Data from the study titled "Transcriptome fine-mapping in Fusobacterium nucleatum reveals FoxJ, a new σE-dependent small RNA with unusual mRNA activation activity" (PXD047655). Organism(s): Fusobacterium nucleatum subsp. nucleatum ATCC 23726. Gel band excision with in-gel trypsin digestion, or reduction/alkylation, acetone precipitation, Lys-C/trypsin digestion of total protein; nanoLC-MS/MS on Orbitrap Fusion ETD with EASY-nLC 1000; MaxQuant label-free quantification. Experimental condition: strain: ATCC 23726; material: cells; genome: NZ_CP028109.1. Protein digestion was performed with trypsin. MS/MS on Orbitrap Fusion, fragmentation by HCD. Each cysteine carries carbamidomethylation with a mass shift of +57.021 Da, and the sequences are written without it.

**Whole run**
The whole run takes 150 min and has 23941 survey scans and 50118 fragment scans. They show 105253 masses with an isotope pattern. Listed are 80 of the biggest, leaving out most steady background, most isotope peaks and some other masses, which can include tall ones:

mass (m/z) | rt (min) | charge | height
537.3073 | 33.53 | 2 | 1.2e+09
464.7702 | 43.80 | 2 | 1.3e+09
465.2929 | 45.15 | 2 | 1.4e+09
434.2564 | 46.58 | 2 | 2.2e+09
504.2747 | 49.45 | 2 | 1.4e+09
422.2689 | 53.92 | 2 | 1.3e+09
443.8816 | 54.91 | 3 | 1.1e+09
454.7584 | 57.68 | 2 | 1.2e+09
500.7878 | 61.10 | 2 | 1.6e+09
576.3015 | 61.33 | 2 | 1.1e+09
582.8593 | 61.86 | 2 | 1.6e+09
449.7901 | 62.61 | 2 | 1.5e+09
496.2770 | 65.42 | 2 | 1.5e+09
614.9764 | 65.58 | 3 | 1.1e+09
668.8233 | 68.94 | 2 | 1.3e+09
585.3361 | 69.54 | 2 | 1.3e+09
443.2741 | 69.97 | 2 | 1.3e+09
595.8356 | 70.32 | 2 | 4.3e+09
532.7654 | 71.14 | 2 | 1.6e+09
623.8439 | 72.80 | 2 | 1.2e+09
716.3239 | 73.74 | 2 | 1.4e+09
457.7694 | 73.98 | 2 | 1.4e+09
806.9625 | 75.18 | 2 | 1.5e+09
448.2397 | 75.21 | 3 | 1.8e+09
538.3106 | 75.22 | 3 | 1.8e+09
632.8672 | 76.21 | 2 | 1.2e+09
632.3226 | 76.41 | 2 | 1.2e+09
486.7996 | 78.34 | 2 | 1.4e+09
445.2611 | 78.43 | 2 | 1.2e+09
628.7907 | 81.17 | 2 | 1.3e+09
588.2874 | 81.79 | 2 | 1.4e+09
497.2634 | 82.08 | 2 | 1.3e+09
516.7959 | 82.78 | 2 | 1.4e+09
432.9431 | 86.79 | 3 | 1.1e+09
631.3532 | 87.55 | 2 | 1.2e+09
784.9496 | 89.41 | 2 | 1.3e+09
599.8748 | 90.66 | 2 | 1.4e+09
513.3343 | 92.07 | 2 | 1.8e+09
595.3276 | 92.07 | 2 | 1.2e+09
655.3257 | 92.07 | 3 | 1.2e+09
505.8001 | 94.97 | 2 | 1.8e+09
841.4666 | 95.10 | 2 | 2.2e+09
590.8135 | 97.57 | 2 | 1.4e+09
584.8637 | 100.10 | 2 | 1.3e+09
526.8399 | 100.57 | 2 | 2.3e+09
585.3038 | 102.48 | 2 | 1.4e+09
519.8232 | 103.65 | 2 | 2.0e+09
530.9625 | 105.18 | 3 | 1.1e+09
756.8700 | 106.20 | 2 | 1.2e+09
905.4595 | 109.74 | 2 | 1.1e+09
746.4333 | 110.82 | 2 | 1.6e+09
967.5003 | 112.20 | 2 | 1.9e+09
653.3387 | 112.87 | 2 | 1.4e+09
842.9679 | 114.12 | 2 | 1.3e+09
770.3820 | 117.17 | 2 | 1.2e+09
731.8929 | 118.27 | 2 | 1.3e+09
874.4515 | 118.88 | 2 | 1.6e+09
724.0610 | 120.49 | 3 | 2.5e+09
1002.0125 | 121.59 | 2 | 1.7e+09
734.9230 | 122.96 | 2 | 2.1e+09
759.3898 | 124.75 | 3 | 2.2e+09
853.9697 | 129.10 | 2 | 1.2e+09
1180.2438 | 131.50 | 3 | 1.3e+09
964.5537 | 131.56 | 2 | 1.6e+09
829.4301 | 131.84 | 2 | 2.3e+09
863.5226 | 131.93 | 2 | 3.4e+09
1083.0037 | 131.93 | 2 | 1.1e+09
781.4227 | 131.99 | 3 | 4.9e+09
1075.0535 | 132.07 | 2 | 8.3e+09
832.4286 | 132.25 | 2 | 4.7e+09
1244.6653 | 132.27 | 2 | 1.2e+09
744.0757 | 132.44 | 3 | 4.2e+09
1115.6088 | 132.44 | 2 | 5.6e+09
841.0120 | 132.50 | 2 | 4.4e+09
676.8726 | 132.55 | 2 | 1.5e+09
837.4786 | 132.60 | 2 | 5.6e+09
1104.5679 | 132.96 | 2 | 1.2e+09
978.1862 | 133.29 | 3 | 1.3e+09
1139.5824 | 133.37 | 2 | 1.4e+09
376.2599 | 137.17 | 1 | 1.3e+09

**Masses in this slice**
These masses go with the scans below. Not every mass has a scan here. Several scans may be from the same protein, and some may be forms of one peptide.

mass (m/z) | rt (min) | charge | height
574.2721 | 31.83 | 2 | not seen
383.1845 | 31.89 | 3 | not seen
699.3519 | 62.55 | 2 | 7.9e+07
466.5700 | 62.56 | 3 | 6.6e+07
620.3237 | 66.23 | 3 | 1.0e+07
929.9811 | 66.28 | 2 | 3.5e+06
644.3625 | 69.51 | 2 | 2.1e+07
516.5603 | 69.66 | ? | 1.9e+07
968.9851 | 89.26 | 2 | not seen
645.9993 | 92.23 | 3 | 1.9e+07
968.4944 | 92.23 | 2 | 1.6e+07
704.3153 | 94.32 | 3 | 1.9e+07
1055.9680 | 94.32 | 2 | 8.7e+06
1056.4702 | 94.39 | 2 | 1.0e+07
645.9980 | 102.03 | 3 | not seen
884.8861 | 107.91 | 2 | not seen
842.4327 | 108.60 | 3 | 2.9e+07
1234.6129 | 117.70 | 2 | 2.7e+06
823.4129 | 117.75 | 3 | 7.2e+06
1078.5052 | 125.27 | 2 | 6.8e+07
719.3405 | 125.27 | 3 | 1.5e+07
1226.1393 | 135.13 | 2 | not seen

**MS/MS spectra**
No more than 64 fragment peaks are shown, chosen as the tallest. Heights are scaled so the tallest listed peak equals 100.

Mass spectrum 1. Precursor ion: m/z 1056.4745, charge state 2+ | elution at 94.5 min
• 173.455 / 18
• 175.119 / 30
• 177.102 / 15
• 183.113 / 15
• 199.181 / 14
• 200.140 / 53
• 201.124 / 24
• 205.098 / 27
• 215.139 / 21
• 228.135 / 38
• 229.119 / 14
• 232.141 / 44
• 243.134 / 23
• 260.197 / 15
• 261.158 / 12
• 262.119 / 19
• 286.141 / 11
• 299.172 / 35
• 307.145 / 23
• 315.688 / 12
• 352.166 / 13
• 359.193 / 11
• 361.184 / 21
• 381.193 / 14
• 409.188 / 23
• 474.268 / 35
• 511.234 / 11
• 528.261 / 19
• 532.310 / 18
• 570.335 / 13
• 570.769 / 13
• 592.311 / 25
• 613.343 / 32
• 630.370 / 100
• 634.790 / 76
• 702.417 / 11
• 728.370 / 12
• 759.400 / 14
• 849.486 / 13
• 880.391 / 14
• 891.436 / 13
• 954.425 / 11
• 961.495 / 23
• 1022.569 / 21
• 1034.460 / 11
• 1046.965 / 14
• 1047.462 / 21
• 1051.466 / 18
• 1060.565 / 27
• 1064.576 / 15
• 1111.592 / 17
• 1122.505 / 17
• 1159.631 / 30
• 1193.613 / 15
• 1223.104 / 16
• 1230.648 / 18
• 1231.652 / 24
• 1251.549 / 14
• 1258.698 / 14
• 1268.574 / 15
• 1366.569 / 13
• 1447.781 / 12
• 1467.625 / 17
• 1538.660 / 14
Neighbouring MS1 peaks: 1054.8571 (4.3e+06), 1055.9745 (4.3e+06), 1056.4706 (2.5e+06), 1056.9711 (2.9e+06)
Fragment ions: y1+ (175.119), a2+ (177.102), DI-CO internal (201.124), b2+ (205.098), DI internal (229.119), y2+ (232.141), GFG internal (262.119), b3+ (352.166), y3+ (361.184), a4+ (381.193), b4+ (409.188), y5-NH3+ (613.343), y5+ (630.370), y10++ (634.790), y6-NH3+ (728.370), y15++ (880.391), y7-NH3+ (891.436), precursor-H2O++ (1046.965), precursor-NH3++ (1047.462), y8-NH3+ (1051.466), y9-NH3+ (1122.505), y10-NH3+ (1251.549), y10+ (1268.574), y11-NH3+ (1366.569), y12-NH3+ (1467.625), y13-NH3+ (1538.660)
Proposed peptide: FGFGFATDEACYDIREGR selected as M+1
Confidence: very likely, 90%
Also possible: none
Source protein: N-acetyl sugar amidotransferase (HMPREF0397_1941, D5RFF6)

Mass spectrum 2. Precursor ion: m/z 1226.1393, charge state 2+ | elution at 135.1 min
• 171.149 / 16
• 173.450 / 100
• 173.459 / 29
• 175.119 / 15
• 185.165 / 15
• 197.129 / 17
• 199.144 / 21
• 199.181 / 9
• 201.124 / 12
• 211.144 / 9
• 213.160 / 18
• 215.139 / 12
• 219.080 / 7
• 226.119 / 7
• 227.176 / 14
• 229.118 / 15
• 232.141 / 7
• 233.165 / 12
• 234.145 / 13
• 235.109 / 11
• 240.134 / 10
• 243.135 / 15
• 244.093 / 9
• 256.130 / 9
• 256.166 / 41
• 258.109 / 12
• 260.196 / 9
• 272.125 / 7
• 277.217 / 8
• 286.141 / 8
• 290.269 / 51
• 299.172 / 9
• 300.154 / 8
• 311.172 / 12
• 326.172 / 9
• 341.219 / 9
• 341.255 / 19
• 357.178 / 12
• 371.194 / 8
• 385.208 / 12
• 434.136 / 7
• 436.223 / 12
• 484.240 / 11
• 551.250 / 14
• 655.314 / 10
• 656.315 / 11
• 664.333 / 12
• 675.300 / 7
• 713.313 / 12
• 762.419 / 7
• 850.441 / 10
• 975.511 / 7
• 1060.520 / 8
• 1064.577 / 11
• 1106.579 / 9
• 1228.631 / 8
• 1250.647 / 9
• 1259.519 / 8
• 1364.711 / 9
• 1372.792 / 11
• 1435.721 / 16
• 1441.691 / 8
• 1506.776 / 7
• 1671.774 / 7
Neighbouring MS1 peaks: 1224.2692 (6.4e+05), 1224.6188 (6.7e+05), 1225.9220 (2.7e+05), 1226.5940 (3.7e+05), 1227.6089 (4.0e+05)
Fragment ions: no assignments
Proposed peptide: not identified

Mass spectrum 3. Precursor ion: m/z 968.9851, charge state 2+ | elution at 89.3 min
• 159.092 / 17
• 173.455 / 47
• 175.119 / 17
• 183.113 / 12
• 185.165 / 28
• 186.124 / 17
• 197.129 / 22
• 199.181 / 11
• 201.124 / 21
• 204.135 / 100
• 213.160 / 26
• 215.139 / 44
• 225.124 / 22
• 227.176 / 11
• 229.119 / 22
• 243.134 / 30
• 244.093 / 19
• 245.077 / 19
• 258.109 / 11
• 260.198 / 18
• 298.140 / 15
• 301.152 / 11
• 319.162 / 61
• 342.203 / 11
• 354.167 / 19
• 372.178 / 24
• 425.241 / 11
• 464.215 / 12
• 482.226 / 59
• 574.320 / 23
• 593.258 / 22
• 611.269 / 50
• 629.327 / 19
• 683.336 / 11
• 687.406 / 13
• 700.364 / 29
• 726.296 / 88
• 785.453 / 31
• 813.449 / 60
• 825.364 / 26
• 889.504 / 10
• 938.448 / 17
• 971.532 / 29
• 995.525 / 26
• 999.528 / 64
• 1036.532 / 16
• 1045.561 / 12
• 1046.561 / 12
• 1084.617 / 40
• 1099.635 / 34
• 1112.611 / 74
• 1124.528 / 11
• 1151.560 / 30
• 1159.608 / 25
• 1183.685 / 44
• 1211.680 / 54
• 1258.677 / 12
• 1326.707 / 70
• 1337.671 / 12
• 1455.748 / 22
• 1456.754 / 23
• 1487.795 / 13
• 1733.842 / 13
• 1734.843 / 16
Fragment ions: imm W (159.092), LV-CO internal (185.165), y2-H2O+ (186.124), b2-H2O+ (197.129), y2+ (204.135), LV internal (213.160), b2+ (215.139), N[+0.9840]E internal (245.077), y3-H2O+ (301.152), y3+ (319.162), y4-H2O+ (464.215), y4+ (482.226), y5-H2O+ (593.258), y5+ (611.269), b5+ (629.327), b6-NH3+ (683.336), b6+ (700.364), y6+ (726.296), a7+ (785.453), b7+ (813.449), y7+ (825.364), y8+ (938.448), a8+ (971.532), b8+ (999.528), a9+ (1084.617), b9+ (1112.611), y9+ (1124.528), a10+ (1183.685), b10+ (1211.680), b11+ (1326.707), b12+ (1455.748), b12+ M+1 (1456.754), b14+ (1733.842), b14+ M+1 (1734.843)
Proposed peptide: LTREEAIWLVN[+0.9840]EYDGK
Confidence: near certain, 99%
Also possible: none
Source protein: N-acetyl sugar amidotransferase (HMPREF0397_1941, D5RFF6)

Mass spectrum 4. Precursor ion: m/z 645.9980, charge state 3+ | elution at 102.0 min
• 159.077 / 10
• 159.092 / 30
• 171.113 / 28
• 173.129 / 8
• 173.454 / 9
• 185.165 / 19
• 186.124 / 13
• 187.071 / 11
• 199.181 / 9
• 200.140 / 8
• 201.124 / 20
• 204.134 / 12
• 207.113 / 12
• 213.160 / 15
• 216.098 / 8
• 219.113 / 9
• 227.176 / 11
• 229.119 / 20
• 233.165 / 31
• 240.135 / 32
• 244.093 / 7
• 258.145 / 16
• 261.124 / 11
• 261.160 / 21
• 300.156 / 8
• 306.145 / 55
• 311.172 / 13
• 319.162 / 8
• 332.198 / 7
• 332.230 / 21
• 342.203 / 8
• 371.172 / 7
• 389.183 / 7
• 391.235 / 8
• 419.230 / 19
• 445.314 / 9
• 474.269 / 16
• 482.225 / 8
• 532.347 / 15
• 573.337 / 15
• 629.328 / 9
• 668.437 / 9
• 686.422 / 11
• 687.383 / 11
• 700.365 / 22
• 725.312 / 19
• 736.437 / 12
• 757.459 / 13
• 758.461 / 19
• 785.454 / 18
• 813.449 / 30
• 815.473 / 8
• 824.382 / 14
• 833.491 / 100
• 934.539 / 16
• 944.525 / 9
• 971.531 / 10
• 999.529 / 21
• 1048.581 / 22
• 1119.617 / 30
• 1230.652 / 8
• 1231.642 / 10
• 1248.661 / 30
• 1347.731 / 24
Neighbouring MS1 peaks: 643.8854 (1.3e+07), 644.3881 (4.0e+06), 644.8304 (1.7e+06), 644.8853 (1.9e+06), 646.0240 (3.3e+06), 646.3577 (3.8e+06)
Compared with scan 3, this peptide measures about 0.98 Da lighter. Shared peaks include scan 3's b5+, b6+, b7+, b8+, y2+, y3+ and y4+. Shifted by that mass: that scan's y6+ to 725.312, y7+ to 824.382.
Fragment ions: imm W (159.092), b3++ (186.124), y2+ (204.134), y3+ (319.162), y4+ (482.225), b5+ (629.328), b6+ (700.365), y6+ (725.312), a7+ (785.454), b7+ (813.449), y7+ (824.382), a8+ (971.531), b8+ (999.529)
Proposed peptide: LTREEAIWLVNEYDGK
Confidence: near certain, 99%
Also possible: none
Source protein: N-acetyl sugar amidotransferase (HMPREF0397_1941, D5RFF6)

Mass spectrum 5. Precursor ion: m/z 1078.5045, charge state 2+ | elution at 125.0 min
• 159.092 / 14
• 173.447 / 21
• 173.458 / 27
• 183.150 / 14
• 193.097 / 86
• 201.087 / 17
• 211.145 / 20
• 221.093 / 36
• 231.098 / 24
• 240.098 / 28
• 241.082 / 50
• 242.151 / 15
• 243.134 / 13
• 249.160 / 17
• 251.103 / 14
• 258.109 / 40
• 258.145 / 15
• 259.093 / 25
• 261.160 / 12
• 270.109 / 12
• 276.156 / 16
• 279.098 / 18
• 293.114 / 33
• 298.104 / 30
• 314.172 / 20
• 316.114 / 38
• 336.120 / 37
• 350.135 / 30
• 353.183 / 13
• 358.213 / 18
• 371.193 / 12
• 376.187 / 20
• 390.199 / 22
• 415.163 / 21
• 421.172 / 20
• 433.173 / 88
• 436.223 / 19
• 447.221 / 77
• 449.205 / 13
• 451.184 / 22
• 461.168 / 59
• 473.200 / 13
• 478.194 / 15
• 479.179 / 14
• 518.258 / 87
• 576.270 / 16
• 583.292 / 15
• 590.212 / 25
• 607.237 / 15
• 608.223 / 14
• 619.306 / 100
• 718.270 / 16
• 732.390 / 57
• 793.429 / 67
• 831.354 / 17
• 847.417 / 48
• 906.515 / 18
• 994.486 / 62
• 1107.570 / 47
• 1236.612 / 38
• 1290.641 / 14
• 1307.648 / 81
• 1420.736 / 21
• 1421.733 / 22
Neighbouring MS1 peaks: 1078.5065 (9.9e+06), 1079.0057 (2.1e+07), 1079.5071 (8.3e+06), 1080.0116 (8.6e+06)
Fragment ions: GY-CO internal (193.097), AE internal (201.087), GY internal (221.093), a2+ (231.098), EQ-H2O internal (240.098), b2-H2O+ (241.082), QI internal (242.151), EL internal (243.134), EQ internal (258.109), y2-H2O+ (258.145), b2+ (259.093), LF internal (261.160), y2+ (276.156), YE internal (293.114), b3-H2O+ (298.104), IAE internal (314.172), b3+ (316.114), EGY internal (350.135), EQI-H2O internal (353.183), EQI internal (371.193), LFD internal (376.187), y3+ (390.199), YEQ internal (421.172), y4+ (447.221), a4+ (451.184), b4-H2O+ (461.168), GYEQ internal (478.194), b4+ (479.179), y5+ (518.258), b5-H2O+ (590.212), b5+ (608.223), y6+ (619.306), b6-H2O+ (718.270), y7+ (732.390), b7-H2O+ (831.354), y8+ (847.417), y9+ (994.486), y10+ (1107.570), y11+ (1236.612), y12+ (1307.648), y13+ (1420.736), y13+ M+1 (1421.733)
Proposed peptide: EEGYEQIAELFDITAGNEK
Confidence: near certain, 99%
Also possible: none
Source protein: Rubredoxin (rbr, D5RD91)

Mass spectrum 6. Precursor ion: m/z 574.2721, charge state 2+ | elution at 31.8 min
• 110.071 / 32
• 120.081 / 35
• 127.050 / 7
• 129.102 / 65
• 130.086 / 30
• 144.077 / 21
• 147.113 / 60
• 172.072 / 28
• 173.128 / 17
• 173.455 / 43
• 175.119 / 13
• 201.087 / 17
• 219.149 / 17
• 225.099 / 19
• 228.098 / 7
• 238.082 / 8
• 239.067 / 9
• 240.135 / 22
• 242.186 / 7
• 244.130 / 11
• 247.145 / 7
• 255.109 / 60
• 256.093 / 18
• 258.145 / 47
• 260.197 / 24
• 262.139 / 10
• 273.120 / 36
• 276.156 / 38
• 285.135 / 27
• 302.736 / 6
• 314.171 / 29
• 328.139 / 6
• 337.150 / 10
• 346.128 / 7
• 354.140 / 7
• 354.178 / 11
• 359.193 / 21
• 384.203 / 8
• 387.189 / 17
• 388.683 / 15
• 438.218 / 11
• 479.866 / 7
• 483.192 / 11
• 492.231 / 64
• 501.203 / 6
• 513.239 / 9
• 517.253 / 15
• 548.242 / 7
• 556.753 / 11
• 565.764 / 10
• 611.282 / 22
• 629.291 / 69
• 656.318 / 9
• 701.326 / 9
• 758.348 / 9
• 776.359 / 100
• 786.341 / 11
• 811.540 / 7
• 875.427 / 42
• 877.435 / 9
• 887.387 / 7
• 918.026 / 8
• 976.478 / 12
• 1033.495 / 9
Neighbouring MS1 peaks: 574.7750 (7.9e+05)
Fragment ions: imm H (110.071), imm F (120.081), y1-H2O+ (129.102), y1-NH3+ (130.086), a2+ (144.077), y1+ (147.113), b2+ (172.072), VF-CO internal (219.149), HS internal (225.099), VF internal (247.145), b3-H2O+ (255.109), b3-NH3+ (256.093), y2-H2O+ (258.145), b3+ (273.120), y2+ (276.156), FH internal (285.135), SEE internal (346.128), HSE internal (354.140), b4-H2O+ (354.178), VFH internal (384.203), y3-H2O+ (387.189), y6++ (388.683), y7++ (438.218), y4+ (492.231), y9++ (517.253), precursor-NH3++ (565.764), y5-H2O+ (611.282), y5+ (629.291), b6+ (656.318), y6-H2O+ (758.348), y6+ (776.359), y7+ (875.427), y8+ (976.478), y9+ (1033.495)
Proposed peptide: NGTVFHSEEK
Confidence: near certain, 99%
Also possible: none
Source protein: Rubredoxin (rbr, D5RD91)

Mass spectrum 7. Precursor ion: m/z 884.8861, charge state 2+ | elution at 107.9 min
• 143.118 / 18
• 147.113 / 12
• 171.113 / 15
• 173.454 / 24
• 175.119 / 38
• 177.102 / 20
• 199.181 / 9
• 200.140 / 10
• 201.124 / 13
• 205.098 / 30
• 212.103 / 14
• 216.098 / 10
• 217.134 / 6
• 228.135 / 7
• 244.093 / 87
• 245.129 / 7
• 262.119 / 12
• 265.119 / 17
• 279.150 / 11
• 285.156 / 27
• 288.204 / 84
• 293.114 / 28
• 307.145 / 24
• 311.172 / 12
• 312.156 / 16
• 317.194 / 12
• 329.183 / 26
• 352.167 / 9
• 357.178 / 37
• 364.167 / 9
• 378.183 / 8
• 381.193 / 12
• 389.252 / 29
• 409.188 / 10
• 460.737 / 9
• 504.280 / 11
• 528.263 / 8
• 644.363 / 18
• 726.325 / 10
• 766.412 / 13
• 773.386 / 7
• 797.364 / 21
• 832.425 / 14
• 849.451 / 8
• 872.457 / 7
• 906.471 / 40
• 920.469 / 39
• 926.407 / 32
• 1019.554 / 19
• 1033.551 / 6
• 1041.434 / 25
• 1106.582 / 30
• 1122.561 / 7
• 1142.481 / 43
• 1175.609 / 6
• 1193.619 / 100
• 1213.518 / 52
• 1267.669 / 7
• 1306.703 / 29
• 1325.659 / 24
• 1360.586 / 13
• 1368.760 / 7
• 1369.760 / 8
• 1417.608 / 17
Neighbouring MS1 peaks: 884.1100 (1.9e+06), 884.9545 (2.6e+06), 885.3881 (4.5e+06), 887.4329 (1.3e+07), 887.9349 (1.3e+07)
Fragment ions: y1+ (175.119), a2+ (177.102), b2+ (205.098), GFG internal (262.119), y2+ (288.204), b3+ (352.167), a4+ (381.193), b4+ (409.188), y5+ (726.325), y6+ (797.364), y7+ (926.407), y8+ (1041.434), y9+ (1142.481), y10+ (1213.518), y11+ (1360.586), y12+ (1417.608)
Proposed peptide: FGFGFATDEACYDIR
Confidence: near certain, 99%
Also possible: none
Source protein: N-acetyl sugar amidotransferase (HMPREF0397_1941, D5RFF6)

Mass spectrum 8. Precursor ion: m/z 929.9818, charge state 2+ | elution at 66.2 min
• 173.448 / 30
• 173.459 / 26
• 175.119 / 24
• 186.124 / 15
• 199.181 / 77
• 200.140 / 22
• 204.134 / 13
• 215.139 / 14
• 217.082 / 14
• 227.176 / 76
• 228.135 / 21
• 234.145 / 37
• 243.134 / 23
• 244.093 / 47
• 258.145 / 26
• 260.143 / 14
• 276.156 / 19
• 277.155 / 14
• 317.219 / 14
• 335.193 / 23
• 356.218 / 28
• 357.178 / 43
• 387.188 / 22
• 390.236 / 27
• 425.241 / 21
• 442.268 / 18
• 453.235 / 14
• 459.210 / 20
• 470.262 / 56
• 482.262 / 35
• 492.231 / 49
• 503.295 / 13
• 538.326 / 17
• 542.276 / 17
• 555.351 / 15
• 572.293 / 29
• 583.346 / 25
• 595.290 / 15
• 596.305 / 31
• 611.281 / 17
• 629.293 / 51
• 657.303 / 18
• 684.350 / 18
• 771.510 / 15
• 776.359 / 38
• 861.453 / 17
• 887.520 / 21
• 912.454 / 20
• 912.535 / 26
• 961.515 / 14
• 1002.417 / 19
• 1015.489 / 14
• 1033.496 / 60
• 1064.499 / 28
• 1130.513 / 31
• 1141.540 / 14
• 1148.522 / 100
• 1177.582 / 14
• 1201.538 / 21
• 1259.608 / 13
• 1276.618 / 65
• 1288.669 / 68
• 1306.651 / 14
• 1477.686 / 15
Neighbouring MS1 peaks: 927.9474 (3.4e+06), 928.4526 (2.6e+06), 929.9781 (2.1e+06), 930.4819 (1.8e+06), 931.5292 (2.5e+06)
Relative to scan 6, the neutral mass is about 711.42 Da heavier. Recurring here: scan 6's y2+, y4+, y5+, y6+ and y9+.
Fragment ions: a2+ (199.181), NI-CO internal (200.140), LE-CO internal (215.139), SE internal (217.082), b2+ (227.176), NI internal (228.135), LE internal (243.134), EN internal (244.093), y2-H2O+ (258.145), y2+ (276.156), b3+ (356.218), LEN internal (357.178), y3-H2O+ (387.188), a4+ (442.268), b4-NH3+ (453.235), b4+ (470.262), y4+ (492.231), a5+ (555.351), b5+ (583.346), y5-H2O+ (611.281), y5+ (629.293), y6+ (776.359), y9-H2O+ (1015.489), y9+ (1033.496), y10-H2O+ (1130.513), y10+ (1148.522), y11+ (1276.618)
Proposed peptide: LLENIKN[+0.9840]GTVFHSEEK
Confidence: near certain, 99%
Also possible: none
Source protein: Rubredoxin (rbr, D5RD91)

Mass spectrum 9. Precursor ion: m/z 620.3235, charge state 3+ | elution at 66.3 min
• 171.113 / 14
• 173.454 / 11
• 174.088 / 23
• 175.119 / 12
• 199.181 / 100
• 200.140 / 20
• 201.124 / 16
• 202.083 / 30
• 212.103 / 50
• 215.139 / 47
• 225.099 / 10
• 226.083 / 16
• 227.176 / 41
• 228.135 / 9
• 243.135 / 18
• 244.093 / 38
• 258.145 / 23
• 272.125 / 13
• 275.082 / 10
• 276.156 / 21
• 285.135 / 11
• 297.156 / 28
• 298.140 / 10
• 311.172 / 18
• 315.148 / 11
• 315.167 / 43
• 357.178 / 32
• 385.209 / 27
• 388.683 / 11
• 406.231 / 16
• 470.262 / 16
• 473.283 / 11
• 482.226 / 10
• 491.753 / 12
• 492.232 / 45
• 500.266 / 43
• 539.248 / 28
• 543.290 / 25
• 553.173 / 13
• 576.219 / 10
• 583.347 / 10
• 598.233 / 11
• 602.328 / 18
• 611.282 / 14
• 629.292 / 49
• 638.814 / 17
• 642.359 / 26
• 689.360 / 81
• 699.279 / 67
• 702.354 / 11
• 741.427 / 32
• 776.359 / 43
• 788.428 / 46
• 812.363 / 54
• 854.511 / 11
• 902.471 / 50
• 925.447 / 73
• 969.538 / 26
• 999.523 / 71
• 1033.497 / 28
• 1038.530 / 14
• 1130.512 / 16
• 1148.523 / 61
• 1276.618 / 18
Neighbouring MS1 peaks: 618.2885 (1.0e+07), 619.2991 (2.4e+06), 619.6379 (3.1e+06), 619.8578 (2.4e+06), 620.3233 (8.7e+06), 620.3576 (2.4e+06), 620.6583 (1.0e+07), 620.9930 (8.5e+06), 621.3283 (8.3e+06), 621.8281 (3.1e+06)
The same neutral mass as scan 8, at another charge and at about the same time. Recurring here: that scan's b5+, y2+, y4+, y5+, y6+, y9+, y10+ and y11+.
Fragment ions: a2+ (199.181), b2+ (227.176), y2-H2O+ (258.145), y2+ (276.156), y5++ (315.148), LEN internal (357.178), y6++ (388.683), b4+ (470.262), y4+ (492.232), b5+ (583.347), y5-H2O+ (611.282), y5+ (629.292), y11++ (638.814), y6+ (776.359), y9+ (1033.497), y10-H2O+ (1130.512), y10+ (1148.523), y11+ (1276.618)
Proposed peptide: LLENIKN[+0.9840]GTVFHSEEK
Confidence: near certain, 98%
Also possible: none
Source protein: Rubredoxin (rbr, D5RD91)

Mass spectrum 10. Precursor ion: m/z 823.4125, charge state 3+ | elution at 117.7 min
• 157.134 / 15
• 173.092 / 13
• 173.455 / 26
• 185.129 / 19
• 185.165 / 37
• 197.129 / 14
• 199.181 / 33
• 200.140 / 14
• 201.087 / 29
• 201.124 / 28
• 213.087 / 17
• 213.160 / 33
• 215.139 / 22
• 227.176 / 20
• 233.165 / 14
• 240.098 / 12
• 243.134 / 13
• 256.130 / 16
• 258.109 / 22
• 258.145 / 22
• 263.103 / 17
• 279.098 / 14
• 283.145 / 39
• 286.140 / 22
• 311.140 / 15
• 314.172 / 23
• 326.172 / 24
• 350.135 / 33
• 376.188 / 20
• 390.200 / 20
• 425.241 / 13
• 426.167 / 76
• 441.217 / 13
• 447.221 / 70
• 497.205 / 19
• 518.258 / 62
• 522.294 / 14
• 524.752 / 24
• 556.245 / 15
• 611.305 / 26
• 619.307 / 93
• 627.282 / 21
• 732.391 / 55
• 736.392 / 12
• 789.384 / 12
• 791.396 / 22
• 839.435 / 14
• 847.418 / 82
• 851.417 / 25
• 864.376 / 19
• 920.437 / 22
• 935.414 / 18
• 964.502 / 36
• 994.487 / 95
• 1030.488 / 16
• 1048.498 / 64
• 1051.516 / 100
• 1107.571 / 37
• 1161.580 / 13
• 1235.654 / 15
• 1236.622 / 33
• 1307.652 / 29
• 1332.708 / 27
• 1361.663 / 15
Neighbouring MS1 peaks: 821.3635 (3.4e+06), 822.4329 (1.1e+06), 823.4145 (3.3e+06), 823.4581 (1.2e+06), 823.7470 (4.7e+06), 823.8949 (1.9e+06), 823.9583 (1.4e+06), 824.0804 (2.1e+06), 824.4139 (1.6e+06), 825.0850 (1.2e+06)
Relative to scan 5, the neutral mass is about 312.22 Da heavier. Recurring here: scan 5's y5+, y6+, y7+, y8+, y9+, y10+, y11+ and y12+. Moved by the same mass: scan 5's b4+ to 791.396 (b7+ here), b5+ to 920.437 (b8+ here).
Fragment ions: a2+ (157.134), TA internal (173.092), b2+ (185.129), IT-H2O internal (197.129), AK internal (200.140), AE internal (201.087), IT internal (215.139), EQ-H2O internal (240.098), EL internal (243.134), EQ internal (258.109), y2-H2O+ (258.145), FD internal (263.103), IAE internal (314.172), EGY internal (350.135), LFD internal (376.188), y3+ (390.200), b4-NH3+ (425.241), y4+ (447.221), y5+ (518.258), b9++ (524.752), b6-NH3+ (611.305), y6+ (619.307), y7+ (732.391), b7+ (791.396), y8+ (847.418), b8+ (920.437), y9+ (994.487), b9-H2O+ (1030.488), b9+ (1048.498), y10+ (1107.571), b10+ (1161.580), y11+ (1236.622), y12+ (1307.652), b12+ (1361.663)
Proposed peptide: IAKEEGYEQIAELFDITAGNEK
Confidence: near certain, 99%
Also possible: none
Source protein: Rubredoxin (rbr, D5RD91)
Likely co-fragmented peptide: FYDAVPDIVADYMK, charge 2, m/z 823.90; its peaks: b2+ (311.140), b3+ (426.167), y3+ (441.217), b4+ (497.205), y4+ (556.245), y5+ (627.282), y7+ (839.435), y9+ (1051.516)

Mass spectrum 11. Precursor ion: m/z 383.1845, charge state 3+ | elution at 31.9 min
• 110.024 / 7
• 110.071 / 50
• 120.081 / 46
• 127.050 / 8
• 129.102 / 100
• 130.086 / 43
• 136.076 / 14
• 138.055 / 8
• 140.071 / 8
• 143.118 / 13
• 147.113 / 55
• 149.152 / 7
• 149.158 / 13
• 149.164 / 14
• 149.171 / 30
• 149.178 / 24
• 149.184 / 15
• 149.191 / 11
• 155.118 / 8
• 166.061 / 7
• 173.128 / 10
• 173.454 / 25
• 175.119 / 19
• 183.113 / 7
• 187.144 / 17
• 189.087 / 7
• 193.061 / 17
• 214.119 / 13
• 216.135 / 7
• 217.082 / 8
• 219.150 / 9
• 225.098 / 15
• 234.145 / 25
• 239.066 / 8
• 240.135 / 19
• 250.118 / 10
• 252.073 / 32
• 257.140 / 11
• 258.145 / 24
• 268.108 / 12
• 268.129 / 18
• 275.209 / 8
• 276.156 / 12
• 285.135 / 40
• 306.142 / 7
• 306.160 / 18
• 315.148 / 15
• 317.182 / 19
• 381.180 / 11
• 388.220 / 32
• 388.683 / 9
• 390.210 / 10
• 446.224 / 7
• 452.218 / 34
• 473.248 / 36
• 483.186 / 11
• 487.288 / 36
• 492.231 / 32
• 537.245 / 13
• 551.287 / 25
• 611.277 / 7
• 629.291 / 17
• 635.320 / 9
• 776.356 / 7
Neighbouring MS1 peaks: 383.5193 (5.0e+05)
The same neutral mass as scan 6, at another charge and at about the same time. Recurring here: that scan's y1+, y2+, y4+, y5+, y6+ and y6++.
Fragment ions: imm H (110.071), imm F (120.081), y1-H2O+ (129.102), y1-NH3+ (130.086), y1+ (147.113), y2-H2O+ (258.145), y2+ (276.156), y5-H2O++ (306.142), y5++ (315.148), y6++ (388.683), HSEE internal (483.186), y4+ (492.231), y5-H2O+ (611.277), y5+ (629.291), y6+ (776.356)
Proposed peptide: NGTVFHSEEK
Confidence: near certain, 99%
Also possible: none
Source protein: Rubredoxin (rbr, D5RD91)

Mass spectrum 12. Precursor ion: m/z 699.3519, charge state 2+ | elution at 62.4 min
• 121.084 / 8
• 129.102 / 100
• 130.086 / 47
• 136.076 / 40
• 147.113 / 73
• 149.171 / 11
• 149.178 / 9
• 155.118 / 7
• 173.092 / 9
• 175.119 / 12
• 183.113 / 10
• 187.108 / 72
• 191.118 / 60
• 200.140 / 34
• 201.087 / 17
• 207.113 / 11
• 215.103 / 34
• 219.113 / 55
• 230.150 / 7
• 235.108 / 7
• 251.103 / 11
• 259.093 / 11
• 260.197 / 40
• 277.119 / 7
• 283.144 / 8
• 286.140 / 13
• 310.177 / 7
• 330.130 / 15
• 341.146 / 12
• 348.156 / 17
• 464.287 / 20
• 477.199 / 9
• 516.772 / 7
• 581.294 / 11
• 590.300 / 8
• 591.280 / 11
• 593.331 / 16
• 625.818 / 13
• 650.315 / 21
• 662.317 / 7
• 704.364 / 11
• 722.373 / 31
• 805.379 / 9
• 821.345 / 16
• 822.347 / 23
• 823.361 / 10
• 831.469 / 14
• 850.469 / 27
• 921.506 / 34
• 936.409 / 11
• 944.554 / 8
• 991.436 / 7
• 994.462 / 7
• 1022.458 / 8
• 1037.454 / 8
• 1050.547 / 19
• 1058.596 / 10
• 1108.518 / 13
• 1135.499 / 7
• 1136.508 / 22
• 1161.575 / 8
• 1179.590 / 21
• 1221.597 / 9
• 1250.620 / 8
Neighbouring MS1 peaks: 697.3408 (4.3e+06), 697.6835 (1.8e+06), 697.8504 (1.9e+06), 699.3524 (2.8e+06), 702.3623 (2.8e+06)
Fragment ions: y1-H2O+ (129.102), y1-NH3+ (130.086), y1+ (147.113), AE-CO internal (173.092), a2+ (191.118), AK internal (200.140), AE internal (201.087), b2+ (219.113), EE internal (259.093), y2+ (260.197), AEE internal (330.130), b3+ (348.156), y4+ (464.287), b4+ (477.199), y9-H2O++ (516.772), y10-H2O++ (581.294), y10++ (590.300), y5+ (593.331), y11++ (625.818), y6-H2O+ (704.364), y6+ (722.373), b7+ (805.379), y7+ (850.469), y8+ (921.506), b9+ (991.436), y9+ (1050.547), y10-H2O+ (1161.575), y10+ (1179.590), y11+ (1250.620)
Proposed peptide: FAEEAKEEGFLK
Confidence: near certain, 99%
Also possible: none
Source protein: Rubredoxin (rbr, D5RD91)

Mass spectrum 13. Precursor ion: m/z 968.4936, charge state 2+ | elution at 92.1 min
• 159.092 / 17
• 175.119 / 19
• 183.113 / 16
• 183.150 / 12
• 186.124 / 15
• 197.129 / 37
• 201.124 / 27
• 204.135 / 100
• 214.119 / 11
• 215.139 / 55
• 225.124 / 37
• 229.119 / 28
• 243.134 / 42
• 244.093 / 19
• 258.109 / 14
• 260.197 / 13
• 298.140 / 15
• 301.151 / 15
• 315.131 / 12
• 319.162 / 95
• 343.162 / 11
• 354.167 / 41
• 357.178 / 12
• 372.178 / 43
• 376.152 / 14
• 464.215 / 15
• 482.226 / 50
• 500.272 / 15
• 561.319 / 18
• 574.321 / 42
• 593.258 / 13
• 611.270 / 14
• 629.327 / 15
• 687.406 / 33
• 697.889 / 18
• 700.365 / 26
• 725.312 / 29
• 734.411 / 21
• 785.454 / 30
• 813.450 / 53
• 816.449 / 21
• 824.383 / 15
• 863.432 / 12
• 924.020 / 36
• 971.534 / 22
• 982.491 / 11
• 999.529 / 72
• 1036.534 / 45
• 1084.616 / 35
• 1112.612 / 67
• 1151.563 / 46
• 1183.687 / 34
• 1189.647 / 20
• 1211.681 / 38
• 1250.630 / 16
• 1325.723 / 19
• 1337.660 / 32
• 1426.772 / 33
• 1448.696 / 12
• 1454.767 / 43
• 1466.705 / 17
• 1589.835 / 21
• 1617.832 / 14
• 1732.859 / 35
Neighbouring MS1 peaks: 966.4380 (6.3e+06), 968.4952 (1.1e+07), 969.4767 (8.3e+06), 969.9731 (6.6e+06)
The same neutral mass as scan 4, at another charge, but 10 min earlier. Recurring here: that scan's b6+, b7+, b8+, y2+, y3+, y4+, y6+ and y7+.
Fragment ions: imm W (159.092), y2-H2O+ (186.124), b2-H2O+ (197.129), y2+ (204.135), VN internal (214.119), b2+ (215.139), NE internal (244.093), y3-H2O+ (301.151), y3+ (319.162), VNE internal (343.162), y4-H2O+ (464.215), y4+ (482.226), b8++ (500.272), y5-H2O+ (593.258), y5+ (611.270), b5+ (629.327), b6+ (700.365), y6+ (725.312), a7+ (785.454), b7+ (813.450), y7+ (824.383), a8+ (971.534), b8+ (999.529), a9+ (1084.616), b9+ (1112.612), a10+ (1183.687), b10+ (1211.681), b11+ (1325.723), a12+ (1426.772), b12+ (1454.767), a13+ (1589.835), b13+ (1617.832), b14+ (1732.859)
Proposed peptide: LTREEAIWLVNEYDGK
Confidence: near certain, 99%
Also possible: none
Source protein: N-acetyl sugar amidotransferase (HMPREF0397_1941, D5RFF6)

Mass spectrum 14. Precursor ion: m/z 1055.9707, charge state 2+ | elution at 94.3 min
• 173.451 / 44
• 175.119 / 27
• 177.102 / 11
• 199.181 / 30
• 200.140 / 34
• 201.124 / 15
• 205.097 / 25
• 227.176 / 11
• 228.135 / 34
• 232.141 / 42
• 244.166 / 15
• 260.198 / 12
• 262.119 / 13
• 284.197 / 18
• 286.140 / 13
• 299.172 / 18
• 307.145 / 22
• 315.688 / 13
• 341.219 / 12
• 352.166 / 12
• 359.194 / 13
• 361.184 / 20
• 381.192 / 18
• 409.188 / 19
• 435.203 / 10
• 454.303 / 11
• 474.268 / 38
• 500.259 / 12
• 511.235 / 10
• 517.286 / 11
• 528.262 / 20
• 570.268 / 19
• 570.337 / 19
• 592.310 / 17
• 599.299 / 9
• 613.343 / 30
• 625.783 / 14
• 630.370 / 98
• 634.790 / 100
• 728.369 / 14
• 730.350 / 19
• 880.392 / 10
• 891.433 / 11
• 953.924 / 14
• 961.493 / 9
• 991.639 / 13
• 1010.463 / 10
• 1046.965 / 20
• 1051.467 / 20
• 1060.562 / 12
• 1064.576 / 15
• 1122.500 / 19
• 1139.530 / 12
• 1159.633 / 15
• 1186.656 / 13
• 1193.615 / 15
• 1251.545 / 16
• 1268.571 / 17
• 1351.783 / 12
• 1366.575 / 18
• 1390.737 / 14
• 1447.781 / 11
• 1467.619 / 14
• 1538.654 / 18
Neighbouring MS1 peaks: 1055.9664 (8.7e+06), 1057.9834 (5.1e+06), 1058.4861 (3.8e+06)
Compared with scan 7, this peptide measures about 342.17 Da heavier. Shared peaks include that scan's b2+, b3+, b4+ and y1+. Moved by the same mass: that scan's y2+ to 630.370 (y5+ here), y6+ to 1139.530 (y9+ here), y7+ to 1268.571 (y10+ here).
Fragment ions: y1+ (175.119), a2+ (177.102), b2+ (205.097), y2+ (232.141), GFG internal (262.119), b3+ (352.166), y3+ (361.184), a4+ (381.192), b4+ (409.188), y4-NH3+ (500.259), y4+ (517.286), y9++ (570.268), y5-NH3+ (613.343), y10-H2O++ (625.783), y5+ (630.370), y10++ (634.790), y6-NH3+ (728.369), y15++ (880.392), y7-NH3+ (891.433), y16++ (953.924), precursor-H2O++ (1046.965), y8-NH3+ (1051.467), y9-NH3+ (1122.500), y9+ (1139.530), y10-NH3+ (1251.545), y10+ (1268.571), y11-NH3+ (1366.575), y12-NH3+ (1467.619), y13-NH3+ (1538.654)
Proposed peptide: FGFGFATDEACYDIREGR
Confidence: near certain, 99%
Also possible: none
Source protein: N-acetyl sugar amidotransferase (HMPREF0397_1941, D5RFF6)

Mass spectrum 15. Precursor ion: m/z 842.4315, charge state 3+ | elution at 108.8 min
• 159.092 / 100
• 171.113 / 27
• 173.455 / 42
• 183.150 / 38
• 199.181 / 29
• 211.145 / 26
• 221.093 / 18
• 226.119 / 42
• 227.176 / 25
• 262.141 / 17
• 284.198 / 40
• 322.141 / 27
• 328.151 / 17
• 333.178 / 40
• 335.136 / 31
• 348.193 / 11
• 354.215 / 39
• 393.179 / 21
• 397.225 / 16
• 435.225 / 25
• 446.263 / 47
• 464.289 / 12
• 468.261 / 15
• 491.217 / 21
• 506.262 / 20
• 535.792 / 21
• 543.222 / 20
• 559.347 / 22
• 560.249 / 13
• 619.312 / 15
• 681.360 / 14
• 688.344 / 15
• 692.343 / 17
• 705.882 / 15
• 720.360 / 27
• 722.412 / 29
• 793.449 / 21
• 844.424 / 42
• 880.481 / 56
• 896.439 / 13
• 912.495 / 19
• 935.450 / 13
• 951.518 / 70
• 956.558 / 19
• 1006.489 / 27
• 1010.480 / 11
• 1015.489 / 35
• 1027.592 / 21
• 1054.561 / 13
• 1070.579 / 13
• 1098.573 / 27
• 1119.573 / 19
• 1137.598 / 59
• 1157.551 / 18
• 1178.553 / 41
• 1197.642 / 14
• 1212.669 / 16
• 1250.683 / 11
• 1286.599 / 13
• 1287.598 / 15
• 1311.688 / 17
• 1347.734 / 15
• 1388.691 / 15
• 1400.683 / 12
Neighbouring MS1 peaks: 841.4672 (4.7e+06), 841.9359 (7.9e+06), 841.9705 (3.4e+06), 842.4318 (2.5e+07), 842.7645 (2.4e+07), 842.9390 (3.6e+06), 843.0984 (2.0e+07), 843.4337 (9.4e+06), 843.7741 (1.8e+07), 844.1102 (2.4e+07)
Fragment ions: imm W (159.092), PL-CO internal (183.150), II-CO internal (199.181), PL internal (211.145), b2+ (221.093), PQ internal (226.119), II internal (227.176), y2+ (262.141), SAY internal (322.141), PTE internal (328.151), y3+ (333.178), b3+ (335.136), AYI internal (348.193), PQK internal (354.215), ASAY internal (393.179), y7++ (397.225), SAYI internal (435.225), y4+ (446.263), NPQK internal (468.261), PTEY internal (491.217), b5-NH3+ (543.222), y5+ (559.347), b5+ (560.249), PQKPTE internal (681.360), b6+ (688.344), y6+ (722.412), y7+ (793.449), y8+ (880.481), y9+ (951.518), b9+ (1015.489), y10+ (1137.598), b10+ (1178.553), y11+ (1250.683), y12+ (1347.734), b12+ (1388.691)
Proposed peptide: YGNPQKPTEYPLWASAYIIADK
Confidence: near certain, 99%
Also possible: none
Source protein: N-acetyl sugar amidotransferase (HMPREF0397_1941, D5RFF6)

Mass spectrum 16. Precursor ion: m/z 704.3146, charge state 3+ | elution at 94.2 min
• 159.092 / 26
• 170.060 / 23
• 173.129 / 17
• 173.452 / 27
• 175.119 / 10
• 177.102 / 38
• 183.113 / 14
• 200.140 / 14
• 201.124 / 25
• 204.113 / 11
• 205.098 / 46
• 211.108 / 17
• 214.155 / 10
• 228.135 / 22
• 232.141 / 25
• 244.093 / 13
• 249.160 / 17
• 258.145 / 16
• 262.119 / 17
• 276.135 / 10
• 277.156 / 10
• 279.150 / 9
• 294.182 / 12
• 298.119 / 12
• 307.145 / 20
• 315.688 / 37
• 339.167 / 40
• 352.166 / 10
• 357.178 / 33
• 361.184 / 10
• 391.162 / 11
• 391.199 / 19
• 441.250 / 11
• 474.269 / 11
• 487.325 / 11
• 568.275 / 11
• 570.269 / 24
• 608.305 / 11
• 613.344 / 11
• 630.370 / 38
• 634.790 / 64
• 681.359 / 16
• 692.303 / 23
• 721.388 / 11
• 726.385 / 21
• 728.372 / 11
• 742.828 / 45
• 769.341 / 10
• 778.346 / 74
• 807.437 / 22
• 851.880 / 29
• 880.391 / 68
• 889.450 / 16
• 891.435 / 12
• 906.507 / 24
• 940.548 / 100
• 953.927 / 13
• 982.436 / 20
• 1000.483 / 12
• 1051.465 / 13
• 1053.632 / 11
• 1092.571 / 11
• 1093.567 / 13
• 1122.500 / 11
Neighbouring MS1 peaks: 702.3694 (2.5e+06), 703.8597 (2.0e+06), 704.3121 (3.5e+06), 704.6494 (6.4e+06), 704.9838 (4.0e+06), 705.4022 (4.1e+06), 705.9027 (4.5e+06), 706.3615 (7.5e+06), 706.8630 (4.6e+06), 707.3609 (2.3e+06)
Same neutral mass as scan 14, in a different charge state and at about the same time. Shared peaks include that scan's y1+, y2+, y3+, y5+, y9++, y10++, y15++ and y16++.
Fragment ions: y1+ (175.119), a2+ (177.102), b2+ (205.098), y2+ (232.141), GFG internal (262.119), GFA internal (276.135), y5++ (315.688), b3+ (352.166), y3+ (361.184), y9++ (570.269), y5-NH3+ (613.344), y5+ (630.370), y10++ (634.790), y11++ (692.303), y6-NH3+ (728.372), y12++ (742.828), y13-H2O++ (769.341), y13++ (778.346), y14++ (851.880), y15++ (880.391), y7-NH3+ (891.435), y16++ (953.927), y17++ (982.436), y8-NH3+ (1051.465), y9-NH3+ (1122.500)
Proposed peptide: FGFGFATDEACYDIREGR
Confidence: near certain, 99%
Also possible: none
Source protein: N-acetyl sugar amidotransferase (HMPREF0397_1941, D5RFF6)

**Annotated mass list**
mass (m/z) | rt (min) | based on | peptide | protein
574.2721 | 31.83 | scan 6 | NGTVFHSEEK | rbr
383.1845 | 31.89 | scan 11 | NGTVFHSEEK | rbr
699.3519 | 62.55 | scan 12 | FAEEAKEEGFLK | rbr
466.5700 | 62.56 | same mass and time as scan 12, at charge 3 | FAEEAKEEGFLK | rbr
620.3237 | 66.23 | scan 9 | LLENIKN[+0.9840]GTVFHSEEK | rbr
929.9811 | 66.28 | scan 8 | LLENIKN[+0.9840]GTVFHSEEK | rbr
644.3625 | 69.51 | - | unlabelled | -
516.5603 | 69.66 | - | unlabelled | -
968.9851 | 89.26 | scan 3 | LTREEAIWLVN[+0.9840]EYDGK | N-acetyl sugar amidotransferase (D5RFF6)
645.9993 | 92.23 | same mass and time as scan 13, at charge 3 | LTREEAIWLVNEYDGK | N-acetyl sugar amidotransferase (D5RFF6)
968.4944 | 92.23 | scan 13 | LTREEAIWLVNEYDGK | N-acetyl sugar amidotransferase (D5RFF6)
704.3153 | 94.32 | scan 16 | FGFGFATDEACYDIREGR | N-acetyl sugar amidotransferase (D5RFF6)
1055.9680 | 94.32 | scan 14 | FGFGFATDEACYDIREGR | N-acetyl sugar amidotransferase (D5RFF6)
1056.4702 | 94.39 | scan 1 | FGFGFATDEACYDIREGR selected as M+1 | N-acetyl sugar amidotransferase (D5RFF6)
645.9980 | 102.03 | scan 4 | LTREEAIWLVNEYDGK | N-acetyl sugar amidotransferase (D5RFF6)
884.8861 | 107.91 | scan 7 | FGFGFATDEACYDIR | N-acetyl sugar amidotransferase (D5RFF6)
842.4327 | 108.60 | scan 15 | YGNPQKPTEYPLWASAYIIADK | N-acetyl sugar amidotransferase (D5RFF6)
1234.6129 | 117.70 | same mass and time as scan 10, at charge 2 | IAKEEGYEQIAELFDITAGNEK | rbr
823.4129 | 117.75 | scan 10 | IAKEEGYEQIAELFDITAGNEK | rbr
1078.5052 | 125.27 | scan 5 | EEGYEQIAELFDITAGNEK | rbr
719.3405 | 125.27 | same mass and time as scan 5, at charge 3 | EEGYEQIAELFDITAGNEK | rbr
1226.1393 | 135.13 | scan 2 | unlabelled | -

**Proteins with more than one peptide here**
- Scans 1, 3, 4, 7, 13, 14, 15 and 16: 4 peptides of N-acetyl sugar amidotransferase (HMPREF0397_1941, D5RFF6). These scans cover residues 136-157 and 291-324 of its 374 residues.
- Scans 5, 6, 8, 9, 10, 11 and 12: 5 peptides of Rubredoxin (rbr, D5RD91). These scans cover residues 40-61, 101-112 and 134-149 of its 187 residues.